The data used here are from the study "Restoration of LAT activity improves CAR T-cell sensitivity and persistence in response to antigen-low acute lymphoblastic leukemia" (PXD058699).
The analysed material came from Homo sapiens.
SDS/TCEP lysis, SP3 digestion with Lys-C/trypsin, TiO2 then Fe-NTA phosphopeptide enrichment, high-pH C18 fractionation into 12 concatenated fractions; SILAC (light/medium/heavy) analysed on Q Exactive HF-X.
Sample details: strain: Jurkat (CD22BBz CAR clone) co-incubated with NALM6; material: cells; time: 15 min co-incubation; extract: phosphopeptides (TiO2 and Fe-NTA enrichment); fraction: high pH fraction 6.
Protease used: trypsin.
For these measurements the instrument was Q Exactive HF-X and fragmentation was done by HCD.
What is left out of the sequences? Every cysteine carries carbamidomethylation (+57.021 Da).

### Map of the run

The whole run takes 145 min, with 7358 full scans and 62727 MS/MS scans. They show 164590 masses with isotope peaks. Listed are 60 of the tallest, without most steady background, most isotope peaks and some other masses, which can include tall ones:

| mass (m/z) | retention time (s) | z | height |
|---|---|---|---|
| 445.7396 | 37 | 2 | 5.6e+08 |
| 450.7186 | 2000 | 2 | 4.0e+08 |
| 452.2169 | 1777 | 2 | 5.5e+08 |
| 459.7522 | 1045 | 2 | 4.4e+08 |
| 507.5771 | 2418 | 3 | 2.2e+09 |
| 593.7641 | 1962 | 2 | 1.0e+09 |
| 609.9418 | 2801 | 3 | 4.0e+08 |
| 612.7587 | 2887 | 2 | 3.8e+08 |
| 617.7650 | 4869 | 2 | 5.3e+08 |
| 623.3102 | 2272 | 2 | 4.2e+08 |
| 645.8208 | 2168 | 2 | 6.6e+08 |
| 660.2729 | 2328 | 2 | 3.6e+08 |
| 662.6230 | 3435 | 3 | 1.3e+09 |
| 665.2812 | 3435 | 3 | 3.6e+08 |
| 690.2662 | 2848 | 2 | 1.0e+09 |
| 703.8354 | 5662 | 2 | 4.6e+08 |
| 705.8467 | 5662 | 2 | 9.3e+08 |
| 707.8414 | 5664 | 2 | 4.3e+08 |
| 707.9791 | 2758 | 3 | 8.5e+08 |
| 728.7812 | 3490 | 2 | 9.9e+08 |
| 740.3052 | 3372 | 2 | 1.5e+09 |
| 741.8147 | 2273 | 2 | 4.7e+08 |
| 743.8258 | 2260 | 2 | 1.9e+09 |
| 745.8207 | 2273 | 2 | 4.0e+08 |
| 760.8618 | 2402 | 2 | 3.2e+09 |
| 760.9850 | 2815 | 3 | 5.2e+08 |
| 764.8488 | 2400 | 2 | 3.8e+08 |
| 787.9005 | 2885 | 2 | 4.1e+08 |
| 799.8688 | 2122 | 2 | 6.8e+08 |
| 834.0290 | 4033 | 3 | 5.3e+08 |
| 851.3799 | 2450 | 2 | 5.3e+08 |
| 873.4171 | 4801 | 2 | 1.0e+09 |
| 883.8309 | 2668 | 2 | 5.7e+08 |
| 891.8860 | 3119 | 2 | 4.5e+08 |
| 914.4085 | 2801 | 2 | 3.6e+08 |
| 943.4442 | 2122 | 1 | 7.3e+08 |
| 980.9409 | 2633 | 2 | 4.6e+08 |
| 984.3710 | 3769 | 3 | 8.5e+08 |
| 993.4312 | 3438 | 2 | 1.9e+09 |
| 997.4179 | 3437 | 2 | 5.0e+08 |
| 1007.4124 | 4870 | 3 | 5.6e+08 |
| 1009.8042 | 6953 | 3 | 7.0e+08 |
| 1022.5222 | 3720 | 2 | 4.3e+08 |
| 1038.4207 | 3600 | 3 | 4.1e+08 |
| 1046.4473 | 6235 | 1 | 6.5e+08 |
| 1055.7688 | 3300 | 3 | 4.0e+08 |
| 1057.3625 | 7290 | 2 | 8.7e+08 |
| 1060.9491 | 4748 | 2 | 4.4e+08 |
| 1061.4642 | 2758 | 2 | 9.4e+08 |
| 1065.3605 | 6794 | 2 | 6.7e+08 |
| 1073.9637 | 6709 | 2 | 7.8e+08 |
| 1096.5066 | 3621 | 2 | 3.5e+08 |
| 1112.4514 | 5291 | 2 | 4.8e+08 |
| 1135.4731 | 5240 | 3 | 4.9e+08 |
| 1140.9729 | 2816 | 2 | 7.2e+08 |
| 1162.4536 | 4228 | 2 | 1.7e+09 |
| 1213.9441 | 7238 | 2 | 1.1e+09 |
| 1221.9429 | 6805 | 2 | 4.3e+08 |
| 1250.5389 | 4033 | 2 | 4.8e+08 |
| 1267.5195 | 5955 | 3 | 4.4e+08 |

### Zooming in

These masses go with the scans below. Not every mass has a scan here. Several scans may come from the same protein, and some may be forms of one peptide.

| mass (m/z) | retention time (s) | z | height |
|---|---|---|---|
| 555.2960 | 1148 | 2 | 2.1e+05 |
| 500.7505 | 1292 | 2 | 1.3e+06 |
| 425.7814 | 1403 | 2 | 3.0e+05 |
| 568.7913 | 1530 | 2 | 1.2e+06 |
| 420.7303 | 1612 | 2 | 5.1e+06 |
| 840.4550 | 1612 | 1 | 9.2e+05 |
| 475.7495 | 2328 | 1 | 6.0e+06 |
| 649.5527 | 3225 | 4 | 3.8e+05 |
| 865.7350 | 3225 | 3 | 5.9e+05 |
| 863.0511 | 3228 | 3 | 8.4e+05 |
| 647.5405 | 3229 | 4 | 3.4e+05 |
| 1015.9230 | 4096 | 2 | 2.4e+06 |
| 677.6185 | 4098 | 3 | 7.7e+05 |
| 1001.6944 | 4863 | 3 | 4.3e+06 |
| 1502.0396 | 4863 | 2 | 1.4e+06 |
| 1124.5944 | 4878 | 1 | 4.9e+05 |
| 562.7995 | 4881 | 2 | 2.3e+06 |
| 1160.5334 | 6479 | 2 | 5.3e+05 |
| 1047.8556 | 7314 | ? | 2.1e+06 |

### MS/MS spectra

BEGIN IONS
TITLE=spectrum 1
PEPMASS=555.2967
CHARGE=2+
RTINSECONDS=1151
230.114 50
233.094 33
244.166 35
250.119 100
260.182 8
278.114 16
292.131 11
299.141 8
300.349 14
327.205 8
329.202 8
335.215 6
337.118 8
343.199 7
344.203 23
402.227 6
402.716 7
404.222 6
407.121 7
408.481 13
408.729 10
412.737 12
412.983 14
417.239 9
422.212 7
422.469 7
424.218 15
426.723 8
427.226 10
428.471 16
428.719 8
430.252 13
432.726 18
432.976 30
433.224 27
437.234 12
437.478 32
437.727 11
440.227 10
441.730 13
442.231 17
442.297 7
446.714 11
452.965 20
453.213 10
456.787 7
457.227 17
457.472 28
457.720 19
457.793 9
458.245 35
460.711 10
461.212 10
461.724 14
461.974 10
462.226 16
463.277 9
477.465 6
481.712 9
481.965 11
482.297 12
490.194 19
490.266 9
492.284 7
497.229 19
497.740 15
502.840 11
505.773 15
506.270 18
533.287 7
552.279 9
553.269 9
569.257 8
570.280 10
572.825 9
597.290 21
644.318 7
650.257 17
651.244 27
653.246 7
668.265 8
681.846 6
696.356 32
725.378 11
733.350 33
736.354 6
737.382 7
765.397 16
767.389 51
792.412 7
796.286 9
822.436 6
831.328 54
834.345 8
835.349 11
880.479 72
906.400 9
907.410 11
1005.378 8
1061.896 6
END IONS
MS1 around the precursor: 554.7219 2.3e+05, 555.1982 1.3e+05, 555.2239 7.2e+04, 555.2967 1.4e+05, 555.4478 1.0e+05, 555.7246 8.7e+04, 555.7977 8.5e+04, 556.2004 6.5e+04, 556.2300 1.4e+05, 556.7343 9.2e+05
Possible identities:
* TQLAVCQQR[+6.0201] [0.55]
* something else [0.45]
Interpreted peaks: [(597.290, "y(4)+"), (696.356, "y(5)+"), (767.389, "y(6)+"), (880.479, "y(7)+"), (230.114, "b(2)+"), (343.199, "b(3)+")]

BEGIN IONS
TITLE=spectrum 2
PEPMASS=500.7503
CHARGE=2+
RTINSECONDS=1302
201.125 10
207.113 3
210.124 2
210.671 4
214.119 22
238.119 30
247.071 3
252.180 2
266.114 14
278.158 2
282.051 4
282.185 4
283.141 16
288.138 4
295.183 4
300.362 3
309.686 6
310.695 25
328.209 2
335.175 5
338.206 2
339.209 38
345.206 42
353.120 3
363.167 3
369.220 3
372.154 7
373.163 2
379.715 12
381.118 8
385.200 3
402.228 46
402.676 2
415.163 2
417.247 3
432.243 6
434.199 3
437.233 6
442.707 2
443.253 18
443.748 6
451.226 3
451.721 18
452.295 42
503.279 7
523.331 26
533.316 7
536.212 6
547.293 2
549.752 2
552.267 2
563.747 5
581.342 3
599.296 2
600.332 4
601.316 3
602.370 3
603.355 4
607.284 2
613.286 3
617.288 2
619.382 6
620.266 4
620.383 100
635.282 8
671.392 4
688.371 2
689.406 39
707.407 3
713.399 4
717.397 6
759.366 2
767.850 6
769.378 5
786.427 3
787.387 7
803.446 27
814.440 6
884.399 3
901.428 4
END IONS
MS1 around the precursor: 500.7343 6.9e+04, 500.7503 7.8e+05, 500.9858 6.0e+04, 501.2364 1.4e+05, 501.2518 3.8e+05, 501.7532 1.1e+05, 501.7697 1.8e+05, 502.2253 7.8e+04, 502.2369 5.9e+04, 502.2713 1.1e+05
Possible identities:
* VNS[+79.9663]PALGTR[+6.0201] [0.99]
Interpreted peaks: [(282.185, "y(2)+"), (339.209, "y(3)+"), (452.295, "y(4)+"), (523.331, "y(5)+"), (620.383, "y(6)+"), (310.695, "y(6)++"), (787.387, "y(7)+"), (901.428, "y(8)+"), (214.119, "b(2)+"), (381.118, "b(3)+"), (602.370, "y(6)-H2O+"), (603.355, "y(6)-NH3+"), (689.406, "y(7)-H3PO4+"), (769.378, "y(7)-H2O+"), (345.206, "y(7)-H3PO4++"), (803.446, "y(8)-H3PO4+"), (884.399, "y(8)-NH3+"), (402.228, "y(8)-H3PO4++"), (442.707, "y(8)-NH3++"), (283.141, "b(3)-H3PO4+"), (451.226, "b(5)-H3PO4+"), (353.120, "a(3)+"), (282.051, "int NS[+79.9663]")]

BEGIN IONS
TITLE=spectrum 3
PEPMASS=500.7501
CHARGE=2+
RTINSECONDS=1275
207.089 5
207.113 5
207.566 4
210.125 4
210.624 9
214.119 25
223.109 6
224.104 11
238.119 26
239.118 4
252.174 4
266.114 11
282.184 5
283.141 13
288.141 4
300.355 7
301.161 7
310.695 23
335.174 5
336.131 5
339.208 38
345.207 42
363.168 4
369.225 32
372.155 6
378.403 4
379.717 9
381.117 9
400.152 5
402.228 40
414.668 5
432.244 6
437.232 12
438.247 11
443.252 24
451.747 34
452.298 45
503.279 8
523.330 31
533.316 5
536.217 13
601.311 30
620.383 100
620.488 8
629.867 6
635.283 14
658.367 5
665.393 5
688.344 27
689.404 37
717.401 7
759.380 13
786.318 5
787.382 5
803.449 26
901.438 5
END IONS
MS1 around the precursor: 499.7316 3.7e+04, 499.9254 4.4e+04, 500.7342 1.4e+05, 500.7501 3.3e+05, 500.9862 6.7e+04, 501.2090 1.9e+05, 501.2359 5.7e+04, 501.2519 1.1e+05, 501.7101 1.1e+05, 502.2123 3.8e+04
Same precursor as scan 2 and at about the same time. Shared peaks include scan 2's b(2)+, b(3)+, y(2)+, y(3)+, y(5)+, y(6)+, y(6)++ and y(7)+.
Possible identities:
* VNS[+79.9663]PALGTR[+6.0201] [0.99]
Interpreted peaks: [(282.184, "y(2)+"), (339.208, "y(3)+"), (523.330, "y(5)+"), (620.383, "y(6)+"), (310.695, "y(6)++"), (787.382, "y(7)+"), (214.119, "b(2)+"), (381.117, "b(3)+"), (689.404, "y(7)-H3PO4+"), (345.207, "y(7)-H3PO4++"), (803.449, "y(8)-H3PO4+"), (402.228, "y(8)-H3PO4++"), (283.141, "b(3)-H3PO4+")]

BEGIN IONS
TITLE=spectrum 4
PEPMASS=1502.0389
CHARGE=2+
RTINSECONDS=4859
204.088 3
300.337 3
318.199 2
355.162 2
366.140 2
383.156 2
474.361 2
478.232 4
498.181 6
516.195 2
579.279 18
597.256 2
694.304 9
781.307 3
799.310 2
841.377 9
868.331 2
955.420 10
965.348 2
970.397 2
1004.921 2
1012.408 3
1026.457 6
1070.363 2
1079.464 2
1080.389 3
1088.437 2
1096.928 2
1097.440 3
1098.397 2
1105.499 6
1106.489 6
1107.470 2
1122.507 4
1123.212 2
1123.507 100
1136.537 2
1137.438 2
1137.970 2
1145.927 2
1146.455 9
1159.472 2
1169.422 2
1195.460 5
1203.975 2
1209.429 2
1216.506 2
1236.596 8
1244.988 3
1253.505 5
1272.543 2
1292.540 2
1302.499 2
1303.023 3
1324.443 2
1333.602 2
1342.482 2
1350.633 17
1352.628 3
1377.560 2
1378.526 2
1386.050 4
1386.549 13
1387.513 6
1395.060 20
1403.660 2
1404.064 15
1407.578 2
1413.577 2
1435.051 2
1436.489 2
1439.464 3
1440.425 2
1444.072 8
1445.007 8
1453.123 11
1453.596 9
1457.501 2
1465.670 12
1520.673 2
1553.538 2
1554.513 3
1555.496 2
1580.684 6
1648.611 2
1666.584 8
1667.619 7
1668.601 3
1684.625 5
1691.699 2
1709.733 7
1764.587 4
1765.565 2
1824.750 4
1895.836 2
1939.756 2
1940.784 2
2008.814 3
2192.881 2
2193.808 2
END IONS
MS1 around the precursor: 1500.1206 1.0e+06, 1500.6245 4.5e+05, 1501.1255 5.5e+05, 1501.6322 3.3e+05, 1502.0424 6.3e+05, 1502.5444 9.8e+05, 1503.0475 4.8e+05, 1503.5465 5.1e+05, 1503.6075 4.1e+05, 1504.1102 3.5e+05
Possible identities:
* EGDVDVS[+79.9663]DS[+79.9663]DDEDDNLPANFDTCHR[+6.0201] [0.99]
Interpreted peaks: [(318.199, "y(2)+"), (478.232, "y(3)+"), (579.279, "y(4)+"), (694.304, "y(5)+"), (841.377, "y(6)+"), (955.420, "y(7)+"), (1026.457, "y(8)+"), (1123.507, "y(9)+"), (1236.596, "y(10)+"), (1350.633, "y(11)+"), (1465.670, "y(12)+"), (1580.684, "y(13)+"), (1709.733, "y(14)+"), (1824.750, "y(15)+"), (1939.756, "y(16)+"), (970.397, "y(16)++"), (516.195, "b(5)+"), (1105.499, "y(9)-H2O+"), (1106.489, "y(9)-NH3+"), (1333.602, "y(11)-NH3+"), (1691.699, "y(14)-H2O+"), (2008.814, "y(17)-H3PO4+"), (1004.921, "y(17)-H3PO4++"), (1145.927, "y(19)-H3PO4++"), (1195.460, "y(20)-H3PO4++"), (1302.499, "y(22)-H3PO4++"), (1342.482, "y(22)-H2O++"), (383.156, "b(4)-H2O+"), (498.181, "b(5)-H2O+"), (597.256, "b(6)-H2O+"), (799.310, "b(8)-H3PO4+"), (1440.425, "b(13)-H3PO4+")]

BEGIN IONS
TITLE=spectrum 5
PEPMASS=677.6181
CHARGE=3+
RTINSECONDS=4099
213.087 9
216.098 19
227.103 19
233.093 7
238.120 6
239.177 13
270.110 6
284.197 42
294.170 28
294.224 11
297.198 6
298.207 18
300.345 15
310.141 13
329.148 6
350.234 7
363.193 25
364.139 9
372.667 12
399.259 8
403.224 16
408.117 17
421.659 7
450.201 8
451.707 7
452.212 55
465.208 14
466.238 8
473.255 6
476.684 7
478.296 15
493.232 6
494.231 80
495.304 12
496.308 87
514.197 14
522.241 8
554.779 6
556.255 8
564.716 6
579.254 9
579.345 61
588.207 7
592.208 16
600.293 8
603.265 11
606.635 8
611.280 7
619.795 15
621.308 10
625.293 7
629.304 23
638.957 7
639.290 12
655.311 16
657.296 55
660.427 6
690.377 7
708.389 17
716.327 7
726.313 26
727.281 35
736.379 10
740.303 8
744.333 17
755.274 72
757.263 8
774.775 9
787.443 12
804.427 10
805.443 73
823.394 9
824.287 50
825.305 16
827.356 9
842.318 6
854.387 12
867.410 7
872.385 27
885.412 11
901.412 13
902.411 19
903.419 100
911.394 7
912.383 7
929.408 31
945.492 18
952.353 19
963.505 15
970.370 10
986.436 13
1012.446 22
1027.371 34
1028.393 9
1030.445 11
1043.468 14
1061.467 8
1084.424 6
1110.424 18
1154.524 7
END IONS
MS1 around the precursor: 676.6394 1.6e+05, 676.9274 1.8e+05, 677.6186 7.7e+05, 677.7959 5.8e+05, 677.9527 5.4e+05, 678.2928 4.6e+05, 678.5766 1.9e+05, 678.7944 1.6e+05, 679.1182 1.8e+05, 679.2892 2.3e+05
Possible identities:
* R[+6.0201]MS[+79.9663]MYSQGTPET[+79.9663]PTFK[+4.0251] [0.99]
Interpreted peaks: [(298.207, "y(2)+"), (399.259, "y(3)+"), (496.308, "y(4)+"), (903.419, "y(7)+"), (452.212, "y(7)++"), (294.170, "b(2)+"), (592.208, "b(4)+"), (755.274, "b(5)+"), (842.318, "b(6)+"), (421.659, "b(6)++"), (970.370, "b(7)+"), (1027.371, "b(8)+"), (514.197, "b(8)++"), (564.716, "b(9)++"), (478.296, "y(4)-H2O+"), (579.345, "y(5)-H3PO4+"), (708.389, "y(6)-H3PO4+"), (805.443, "y(7)-H3PO4+"), (885.412, "y(7)-H2O+"), (403.224, "y(7)-H3PO4++"), (963.505, "y(9)-H3PO4+"), (1043.468, "y(9)-H2O+"), (522.241, "y(9)-H2O++"), (363.193, "b(3)-H3PO4+"), (494.231, "b(4)-H3PO4+"), (657.296, "b(5)-H3PO4+"), (329.148, "b(5)-H3PO4++"), (744.333, "b(6)-H3PO4+"), (824.287, "b(6)-H2O+"), (372.667, "b(6)-H3PO4++"), (872.385, "b(7)-H3PO4+"), (952.353, "b(7)-H2O+"), (476.684, "b(7)-H2O++"), (929.408, "b(8)-H3PO4+"), (465.208, "b(8)-H3PO4++"), (1030.445, "b(9)-H3PO4+"), (1110.424, "b(9)-H2O+"), (727.281, "a(5)+"), (216.098, "int SQ"), (227.103, "int PE"), (408.117, "int PET[+79.9663]")]

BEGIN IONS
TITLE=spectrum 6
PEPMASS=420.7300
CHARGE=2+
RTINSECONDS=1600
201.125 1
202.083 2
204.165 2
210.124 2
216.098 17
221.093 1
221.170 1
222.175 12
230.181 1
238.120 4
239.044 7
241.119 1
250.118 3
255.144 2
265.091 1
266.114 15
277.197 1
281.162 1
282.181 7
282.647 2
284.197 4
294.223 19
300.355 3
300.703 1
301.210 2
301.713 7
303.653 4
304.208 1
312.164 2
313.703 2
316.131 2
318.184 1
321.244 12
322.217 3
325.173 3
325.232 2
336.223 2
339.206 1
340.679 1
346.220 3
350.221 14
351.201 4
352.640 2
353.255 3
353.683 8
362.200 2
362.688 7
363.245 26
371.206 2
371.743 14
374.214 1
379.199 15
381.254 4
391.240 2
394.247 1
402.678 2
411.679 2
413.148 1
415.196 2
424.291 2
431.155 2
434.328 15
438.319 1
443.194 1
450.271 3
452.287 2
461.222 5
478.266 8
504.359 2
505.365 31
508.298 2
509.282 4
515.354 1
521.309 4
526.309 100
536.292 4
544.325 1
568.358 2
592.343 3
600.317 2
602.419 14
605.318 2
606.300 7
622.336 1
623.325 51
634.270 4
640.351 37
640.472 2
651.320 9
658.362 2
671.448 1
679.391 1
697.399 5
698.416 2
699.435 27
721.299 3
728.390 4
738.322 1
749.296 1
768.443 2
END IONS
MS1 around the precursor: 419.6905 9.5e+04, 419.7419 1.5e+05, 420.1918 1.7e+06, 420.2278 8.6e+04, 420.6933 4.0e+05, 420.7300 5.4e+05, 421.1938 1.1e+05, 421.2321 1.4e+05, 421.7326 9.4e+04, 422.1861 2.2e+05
Possible identities:
* AS[+79.9663]PALVAK[+4.0251] [0.99]
Interpreted peaks: [(222.175, "y(2)+"), (321.244, "y(3)+"), (434.328, "y(4)+"), (505.365, "y(5)+"), (602.419, "y(6)+"), (301.713, "y(6)++"), (239.044, "b(2)+"), (204.165, "y(2)-H2O+"), (336.223, "y(7)-H3PO4++"), (238.120, "b(3)-H3PO4+"), (521.309, "b(6)-H3PO4+"), (592.343, "b(7)-H3PO4+"), (371.743, "p-H3PO4++")]

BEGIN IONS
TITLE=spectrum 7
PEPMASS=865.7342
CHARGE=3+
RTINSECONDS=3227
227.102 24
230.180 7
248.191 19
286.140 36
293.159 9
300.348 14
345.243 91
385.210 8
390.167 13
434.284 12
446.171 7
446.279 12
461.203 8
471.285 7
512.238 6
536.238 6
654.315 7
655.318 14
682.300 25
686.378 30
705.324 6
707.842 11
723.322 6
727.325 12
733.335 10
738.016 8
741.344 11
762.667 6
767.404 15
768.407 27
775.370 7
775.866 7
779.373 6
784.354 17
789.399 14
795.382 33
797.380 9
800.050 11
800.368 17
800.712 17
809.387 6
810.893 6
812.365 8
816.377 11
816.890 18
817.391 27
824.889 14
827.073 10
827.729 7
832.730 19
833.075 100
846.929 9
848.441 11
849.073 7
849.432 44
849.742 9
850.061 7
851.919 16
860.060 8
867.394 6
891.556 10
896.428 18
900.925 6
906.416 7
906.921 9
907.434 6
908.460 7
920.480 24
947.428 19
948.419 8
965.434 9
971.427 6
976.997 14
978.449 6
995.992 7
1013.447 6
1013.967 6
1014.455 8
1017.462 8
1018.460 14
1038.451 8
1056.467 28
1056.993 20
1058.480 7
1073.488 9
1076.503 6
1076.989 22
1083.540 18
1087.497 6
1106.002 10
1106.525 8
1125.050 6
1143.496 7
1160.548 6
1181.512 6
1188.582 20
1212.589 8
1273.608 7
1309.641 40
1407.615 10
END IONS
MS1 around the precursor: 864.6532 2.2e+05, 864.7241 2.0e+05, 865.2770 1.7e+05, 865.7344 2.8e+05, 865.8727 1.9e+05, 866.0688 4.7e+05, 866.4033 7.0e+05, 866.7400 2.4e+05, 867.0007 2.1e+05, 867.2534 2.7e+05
Possible identities:
* VGEVCHITCK[+4.0251]PEYAYGSAGS[+79.9663]PPK[+4.0251] [0.99]
Interpreted peaks: [(248.191, "y(2)+"), (345.243, "y(3)+"), (512.238, "y(4)+"), (727.325, "y(7)+"), (784.354, "y(8)+"), (947.428, "y(9)+"), (1018.460, "y(10)+"), (1181.512, "y(11)+"), (1407.615, "y(13)+"), (900.925, "y(16)++"), (1106.002, "y(19)++"), (286.140, "b(3)+"), (385.210, "b(4)+"), (682.300, "b(6)+"), (795.382, "b(7)+"), (896.428, "b(8)+"), (1056.467, "b(9)+"), (1188.582, "b(10)+"), (707.842, "b(12)++"), (824.889, "b(14)++"), (906.416, "b(15)++"), (978.449, "b(17)++"), (1013.967, "b(18)++"), (230.180, "y(2)-H2O+"), (471.285, "y(5)-H3PO4+"), (686.378, "y(8)-H3PO4+"), (849.432, "y(9)-H3PO4+"), (920.480, "y(10)-H3PO4+"), (1083.540, "y(11)-H3PO4+"), (1212.589, "y(12)-H3PO4+"), (1309.641, "y(13)-H3PO4+"), (655.318, "y(13)-H3PO4++"), (851.919, "y(16)-H3PO4++"), (908.460, "y(17)-H3PO4++"), (976.997, "y(18)-H3PO4++"), (1017.462, "y(18)-NH3++"), (1056.993, "y(19)-H3PO4++"), (1106.525, "y(20)-H3PO4++"), (1038.451, "b(9)-H2O+"), (816.377, "b(14)-NH3++"), (1076.989, "b(20)-H3PO4++"), (833.075, "p-H3PO4+++"), (860.060, "p-NH3+++"), (227.102, "int PE"), (293.159, "int CK[+4.0251]"), (390.167, "int PEY"), (446.171, "int GEVC"), (461.203, "int PEYA"), (906.921, "b(15)++ iso1")]

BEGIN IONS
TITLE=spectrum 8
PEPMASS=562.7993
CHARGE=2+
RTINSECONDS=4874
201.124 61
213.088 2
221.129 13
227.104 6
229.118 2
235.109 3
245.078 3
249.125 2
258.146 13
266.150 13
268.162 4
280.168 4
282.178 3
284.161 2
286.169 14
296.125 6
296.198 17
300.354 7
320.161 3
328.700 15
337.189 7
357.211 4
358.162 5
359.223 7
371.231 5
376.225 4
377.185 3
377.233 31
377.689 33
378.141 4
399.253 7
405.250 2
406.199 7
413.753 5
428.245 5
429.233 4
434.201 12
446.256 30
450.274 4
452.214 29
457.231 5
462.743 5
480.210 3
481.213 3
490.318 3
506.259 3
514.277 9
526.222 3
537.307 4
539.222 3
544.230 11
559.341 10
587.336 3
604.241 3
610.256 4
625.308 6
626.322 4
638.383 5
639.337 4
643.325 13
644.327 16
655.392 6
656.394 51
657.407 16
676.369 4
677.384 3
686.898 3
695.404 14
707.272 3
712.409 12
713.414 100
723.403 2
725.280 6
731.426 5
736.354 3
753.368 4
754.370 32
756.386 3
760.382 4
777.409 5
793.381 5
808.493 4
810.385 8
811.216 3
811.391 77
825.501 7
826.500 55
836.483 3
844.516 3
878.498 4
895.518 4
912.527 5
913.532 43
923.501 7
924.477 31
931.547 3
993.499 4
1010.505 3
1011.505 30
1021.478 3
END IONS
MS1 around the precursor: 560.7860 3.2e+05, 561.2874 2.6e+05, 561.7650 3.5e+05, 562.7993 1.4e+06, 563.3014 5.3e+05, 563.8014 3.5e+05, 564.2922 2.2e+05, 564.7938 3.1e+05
Possible identities:
* LSLGPLS[+79.9663]PEK[+4.0251] [0.99]
Interpreted peaks: [(377.233, "y(3)+"), (544.230, "y(4)+"), (754.370, "y(6)+"), (377.689, "y(6)++"), (811.391, "y(7)+"), (406.199, "y(7)++"), (924.477, "y(8)+"), (462.743, "y(8)++"), (1011.505, "y(9)+"), (506.259, "y(9)++"), (201.124, "b(2)+"), (371.231, "b(4)+"), (359.223, "y(3)-H2O+"), (446.256, "y(4)-H3PO4+"), (526.222, "y(4)-H2O+"), (559.341, "y(5)-H3PO4+"), (320.161, "y(5)-H2O++"), (656.394, "y(6)-H3PO4+"), (736.354, "y(6)-H2O+"), (328.700, "y(6)-H3PO4++"), (713.414, "y(7)-H3PO4+"), (793.381, "y(7)-H2O+"), (357.211, "y(7)-H3PO4++"), (826.500, "y(8)-H3PO4+"), (413.753, "y(8)-H3PO4++"), (913.532, "y(9)-H3PO4+"), (993.499, "y(9)-H2O+"), (296.198, "b(3)-H2O+"), (450.274, "b(5)-H2O+"), (227.104, "int PE"), (258.146, "int SLG"), (378.141, "int PLS[+79.9663]"), (604.241, "int PLS[+79.9663]PE")]

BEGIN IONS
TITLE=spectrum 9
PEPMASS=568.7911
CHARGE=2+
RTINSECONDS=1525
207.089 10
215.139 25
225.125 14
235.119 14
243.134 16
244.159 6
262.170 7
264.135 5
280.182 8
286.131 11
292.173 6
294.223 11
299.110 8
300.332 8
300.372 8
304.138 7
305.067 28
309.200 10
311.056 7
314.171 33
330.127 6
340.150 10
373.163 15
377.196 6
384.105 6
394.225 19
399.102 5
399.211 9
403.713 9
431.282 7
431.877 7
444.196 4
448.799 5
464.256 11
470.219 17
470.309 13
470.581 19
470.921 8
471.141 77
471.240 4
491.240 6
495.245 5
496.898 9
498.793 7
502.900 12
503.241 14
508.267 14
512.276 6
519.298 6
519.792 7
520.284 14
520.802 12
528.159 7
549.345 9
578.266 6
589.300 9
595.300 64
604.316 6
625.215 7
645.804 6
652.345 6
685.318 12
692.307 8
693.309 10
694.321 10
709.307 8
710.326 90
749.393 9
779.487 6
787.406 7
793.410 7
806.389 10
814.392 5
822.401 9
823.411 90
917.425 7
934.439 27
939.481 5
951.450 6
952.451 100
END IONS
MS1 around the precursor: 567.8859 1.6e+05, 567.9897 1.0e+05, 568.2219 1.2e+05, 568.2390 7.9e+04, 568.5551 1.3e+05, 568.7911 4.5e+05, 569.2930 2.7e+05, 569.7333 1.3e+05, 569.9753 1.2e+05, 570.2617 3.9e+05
Possible identities:
* ALELDSNNEK[+4.0251] [0.99]
Interpreted peaks: [(280.182, "y(2)+"), (394.225, "y(3)+"), (508.267, "y(4)+"), (595.300, "y(5)+"), (710.326, "y(6)+"), (823.411, "y(7)+"), (952.451, "y(8)+"), (314.171, "b(3)+"), (262.170, "y(2)-H2O+"), (377.196, "y(3)-NH3+"), (491.240, "y(4)-NH3+"), (578.266, "y(5)-NH3+"), (806.389, "y(7)-NH3+"), (934.439, "y(8)-H2O+"), (215.139, "int LE-CO"), (225.125, "int LE-H2O"), (243.134, "int LE")]

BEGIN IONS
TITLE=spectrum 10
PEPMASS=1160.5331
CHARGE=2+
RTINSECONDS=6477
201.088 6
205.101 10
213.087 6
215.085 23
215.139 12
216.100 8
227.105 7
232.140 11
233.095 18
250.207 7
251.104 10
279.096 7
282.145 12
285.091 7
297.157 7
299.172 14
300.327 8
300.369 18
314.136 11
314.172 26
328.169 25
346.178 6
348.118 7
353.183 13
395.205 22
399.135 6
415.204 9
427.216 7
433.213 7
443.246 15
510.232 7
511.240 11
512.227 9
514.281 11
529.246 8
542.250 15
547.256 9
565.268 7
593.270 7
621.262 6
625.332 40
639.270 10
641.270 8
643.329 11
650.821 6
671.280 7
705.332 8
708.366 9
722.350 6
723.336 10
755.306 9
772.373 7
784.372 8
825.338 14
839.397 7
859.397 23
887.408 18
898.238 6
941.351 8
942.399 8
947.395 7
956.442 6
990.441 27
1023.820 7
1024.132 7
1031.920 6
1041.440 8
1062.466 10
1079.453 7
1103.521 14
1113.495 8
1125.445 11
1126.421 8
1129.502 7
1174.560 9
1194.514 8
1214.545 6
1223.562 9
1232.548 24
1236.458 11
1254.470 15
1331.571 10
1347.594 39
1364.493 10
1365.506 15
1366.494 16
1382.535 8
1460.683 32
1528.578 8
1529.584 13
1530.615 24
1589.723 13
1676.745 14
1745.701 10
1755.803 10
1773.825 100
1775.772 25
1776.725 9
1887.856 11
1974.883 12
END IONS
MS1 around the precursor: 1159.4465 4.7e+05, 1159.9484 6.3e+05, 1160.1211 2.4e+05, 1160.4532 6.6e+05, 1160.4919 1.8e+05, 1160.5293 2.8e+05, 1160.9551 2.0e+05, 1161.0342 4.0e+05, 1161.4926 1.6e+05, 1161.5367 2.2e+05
Possible identities:
* MTLSNPSELDELMSEEAYEK[+4.0251] [0.99]
Interpreted peaks: [(443.246, "y(3)+"), (514.281, "y(4)+"), (643.329, "y(5)+"), (772.373, "y(6)+"), (859.397, "y(7)+"), (990.441, "y(8)+"), (1103.521, "y(9)+"), (1347.594, "y(11)+"), (1460.683, "y(12)+"), (1589.723, "y(13)+"), (1676.745, "y(14)+"), (1773.825, "y(15)+"), (887.408, "y(15)++"), (1887.856, "y(16)+"), (1974.883, "y(17)+"), (233.095, "b(2)+"), (346.178, "b(3)+"), (433.213, "b(4)+"), (547.256, "b(5)+"), (1214.545, "y(10)-H2O+"), (1755.803, "y(15)-H2O+"), (215.085, "b(2)-H2O+"), (328.169, "b(3)-H2O+"), (415.204, "b(4)-H2O+"), (529.246, "b(5)-H2O+"), (956.442, "b(9)-NH3+"), (205.101, "a(2)+"), (201.088, "int EA"), (215.139, "int TL"), (314.136, "int PSE"), (542.250, "int PSELD")]

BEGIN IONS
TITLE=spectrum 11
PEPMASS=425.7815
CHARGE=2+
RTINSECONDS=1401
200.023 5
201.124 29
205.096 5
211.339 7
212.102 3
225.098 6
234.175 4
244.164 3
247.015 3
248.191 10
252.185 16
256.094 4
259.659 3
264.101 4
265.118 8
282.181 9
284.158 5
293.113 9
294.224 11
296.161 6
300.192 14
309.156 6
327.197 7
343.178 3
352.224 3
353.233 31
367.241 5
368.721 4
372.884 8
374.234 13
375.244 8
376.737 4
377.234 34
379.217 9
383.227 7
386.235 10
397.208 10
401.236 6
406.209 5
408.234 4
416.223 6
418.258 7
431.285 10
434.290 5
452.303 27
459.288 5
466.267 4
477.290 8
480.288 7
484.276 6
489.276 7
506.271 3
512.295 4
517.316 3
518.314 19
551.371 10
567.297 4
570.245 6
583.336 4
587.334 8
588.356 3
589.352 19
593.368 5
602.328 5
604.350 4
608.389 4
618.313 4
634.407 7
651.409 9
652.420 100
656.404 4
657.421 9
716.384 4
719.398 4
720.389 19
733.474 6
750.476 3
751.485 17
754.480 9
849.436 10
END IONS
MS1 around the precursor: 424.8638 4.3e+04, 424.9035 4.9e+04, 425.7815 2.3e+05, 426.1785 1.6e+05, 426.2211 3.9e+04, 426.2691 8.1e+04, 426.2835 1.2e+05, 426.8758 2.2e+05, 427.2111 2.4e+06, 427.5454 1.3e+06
Possible identities:
* VVTVVTTK[+4.0251] [0.99]
Interpreted peaks: [(252.185, "y(2)+"), (353.233, "y(3)+"), (452.303, "y(4)+"), (551.371, "y(5)+"), (652.420, "y(6)+"), (751.485, "y(7)+"), (300.192, "b(3)+"), (234.175, "y(2)-H2O+"), (434.290, "y(4)-H2O+"), (634.407, "y(6)-H2O+"), (733.474, "y(7)-H2O+"), (367.241, "y(7)-H2O++"), (282.181, "b(3)-H2O+"), (401.236, "int TVVT")]

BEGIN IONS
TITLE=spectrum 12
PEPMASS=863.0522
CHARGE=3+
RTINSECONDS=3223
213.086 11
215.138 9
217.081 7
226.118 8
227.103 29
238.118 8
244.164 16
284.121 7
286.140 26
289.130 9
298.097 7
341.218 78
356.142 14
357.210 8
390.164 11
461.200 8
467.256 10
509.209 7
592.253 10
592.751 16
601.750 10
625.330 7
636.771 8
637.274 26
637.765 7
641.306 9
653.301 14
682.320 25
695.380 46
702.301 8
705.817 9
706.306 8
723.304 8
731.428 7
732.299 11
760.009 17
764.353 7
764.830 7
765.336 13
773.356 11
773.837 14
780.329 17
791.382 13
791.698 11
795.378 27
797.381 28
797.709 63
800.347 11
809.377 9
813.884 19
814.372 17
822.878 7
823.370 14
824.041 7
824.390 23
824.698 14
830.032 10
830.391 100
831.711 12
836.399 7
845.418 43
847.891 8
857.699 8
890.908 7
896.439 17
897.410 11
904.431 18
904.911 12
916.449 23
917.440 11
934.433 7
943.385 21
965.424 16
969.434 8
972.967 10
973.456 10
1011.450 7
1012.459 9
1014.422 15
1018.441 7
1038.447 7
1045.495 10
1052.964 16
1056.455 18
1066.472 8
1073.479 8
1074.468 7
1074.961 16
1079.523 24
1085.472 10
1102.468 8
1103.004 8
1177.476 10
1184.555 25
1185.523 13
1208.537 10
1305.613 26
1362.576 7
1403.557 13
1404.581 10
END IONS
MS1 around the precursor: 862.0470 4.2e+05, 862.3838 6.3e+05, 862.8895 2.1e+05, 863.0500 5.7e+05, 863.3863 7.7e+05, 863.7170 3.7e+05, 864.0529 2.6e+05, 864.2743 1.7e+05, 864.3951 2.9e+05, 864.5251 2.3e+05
Relative to scan 7, the neutral mass is about 8.05 Da lighter. The peaks in common include that scan's b(3)+, b(7)+, b(8)+ and b(9)+.
Possible identities:
* VGEVCHITCKPEYAYGSAGS[+79.9663]PPK [0.90]
* VGEVCHITCKPEYAYGS[+79.9663]AGSPPK [0.10]
The peaks do not settle the modification site.
Interpreted peaks, taking the likeliest candidate: [(244.164, "y(2)+"), (341.218, "y(3)+"), (723.304, "y(7)+"), (780.329, "y(8)+"), (943.385, "y(9)+"), (1014.422, "y(10)+"), (1177.476, "y(11)+"), (702.301, "y(13)++"), (286.140, "b(3)+"), (795.378, "b(7)+"), (896.439, "b(8)+"), (1056.455, "b(9)+"), (1184.555, "b(10)+"), (641.306, "b(11)++"), (705.817, "b(12)++"), (822.878, "b(14)++"), (467.256, "y(5)-H3PO4+"), (625.330, "y(7)-H3PO4+"), (845.418, "y(9)-H3PO4+"), (916.449, "y(10)-H3PO4+"), (1079.523, "y(11)-H3PO4+"), (1208.537, "y(12)-H3PO4+"), (1305.613, "y(13)-H3PO4+"), (653.301, "y(13)-H3PO4++"), (797.381, "y(15)-H3PO4++"), (847.891, "y(16)-H3PO4++"), (904.431, "y(17)-H3PO4++"), (972.967, "y(18)-H3PO4++"), (1052.964, "y(19)-H3PO4++"), (1038.447, "b(9)-H2O+"), (813.884, "b(14)-H2O++"), (814.372, "b(14)-NH3++"), (1074.961, "b(20)-H3PO4++"), (830.391, "p-H3PO4+++"), (215.138, "int IT"), (227.103, "int PE"), (289.130, "int CK"), (298.097, "int CH"), (390.164, "int PEY"), (461.200, "int PEYA")]

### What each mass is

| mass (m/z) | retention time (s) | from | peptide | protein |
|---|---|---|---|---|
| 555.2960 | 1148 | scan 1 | TQLAVCQQR[+6.0201] (uncertain) | FKBP4, if the peptide is right |
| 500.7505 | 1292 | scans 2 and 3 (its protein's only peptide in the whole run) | VNS[+79.9663]PALGTR[+6.0201] | ZNF34 (rests on one peptide) |
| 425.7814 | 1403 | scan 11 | VVTVVTTK[+4.0251] | DDX46 |
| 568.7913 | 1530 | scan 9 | ALELDSNNEK[+4.0251] | FKBP4 |
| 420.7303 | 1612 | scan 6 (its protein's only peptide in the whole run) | AS[+79.9663]PALVAK[+4.0251] | STAM (rests on one peptide) |
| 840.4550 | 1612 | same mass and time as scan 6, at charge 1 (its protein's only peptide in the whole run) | AS[+79.9663]PALVAK[+4.0251] | STAM (rests on one peptide) |
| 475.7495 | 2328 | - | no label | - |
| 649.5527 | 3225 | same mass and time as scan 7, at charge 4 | VGEVCHITCK[+4.0251]PEYAYGSAGS[+79.9663]PPK[+4.0251] | FKBP4 |
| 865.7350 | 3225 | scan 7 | VGEVCHITCK[+4.0251]PEYAYGSAGS[+79.9663]PPK[+4.0251] | FKBP4 |
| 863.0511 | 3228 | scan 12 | VGEVCHITCKPEYAYGSAGS[+79.9663]PPK (site uncertain) | FKBP4 |
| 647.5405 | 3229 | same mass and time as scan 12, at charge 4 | VGEVCHITCKPEYAYGSAGS[+79.9663]PPK (site uncertain) | FKBP4 |
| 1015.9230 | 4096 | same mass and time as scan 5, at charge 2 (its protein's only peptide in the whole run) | R[+6.0201]MS[+79.9663]MYSQGTPET[+79.9663]PTFK[+4.0251] | RIPOR2 (rests on one peptide) |
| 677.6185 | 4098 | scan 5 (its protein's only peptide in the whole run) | R[+6.0201]MS[+79.9663]MYSQGTPET[+79.9663]PTFK[+4.0251] | RIPOR2 (rests on one peptide) |
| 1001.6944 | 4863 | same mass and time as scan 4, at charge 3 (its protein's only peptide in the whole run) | EGDVDVS[+79.9663]DS[+79.9663]DDEDDNLPANFDTCHR[+6.0201] | RRN3 (rests on one peptide) |
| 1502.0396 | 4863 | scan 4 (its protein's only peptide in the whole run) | EGDVDVS[+79.9663]DS[+79.9663]DDEDDNLPANFDTCHR[+6.0201] | RRN3 (rests on one peptide) |
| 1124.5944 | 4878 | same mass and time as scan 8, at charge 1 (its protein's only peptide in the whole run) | LSLGPLS[+79.9663]PEK[+4.0251] | PSRC1 (rests on one peptide) |
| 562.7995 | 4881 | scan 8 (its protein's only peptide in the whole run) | LSLGPLS[+79.9663]PEK[+4.0251] | PSRC1 (rests on one peptide) |
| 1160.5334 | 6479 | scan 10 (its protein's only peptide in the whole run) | MTLSNPSELDELMSEEAYEK[+4.0251] | GCSH (rests on one peptide) |
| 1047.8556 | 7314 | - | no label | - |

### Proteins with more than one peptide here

- Scans 7, 9 and 12: 2 peptides of Peptidyl-prolyl cis-trans isomerase FKBP4 (FKBP4, Q02790). These scans cover residues 99-121 and 345-354 of its 459 residues. Scan 1 may belong here too.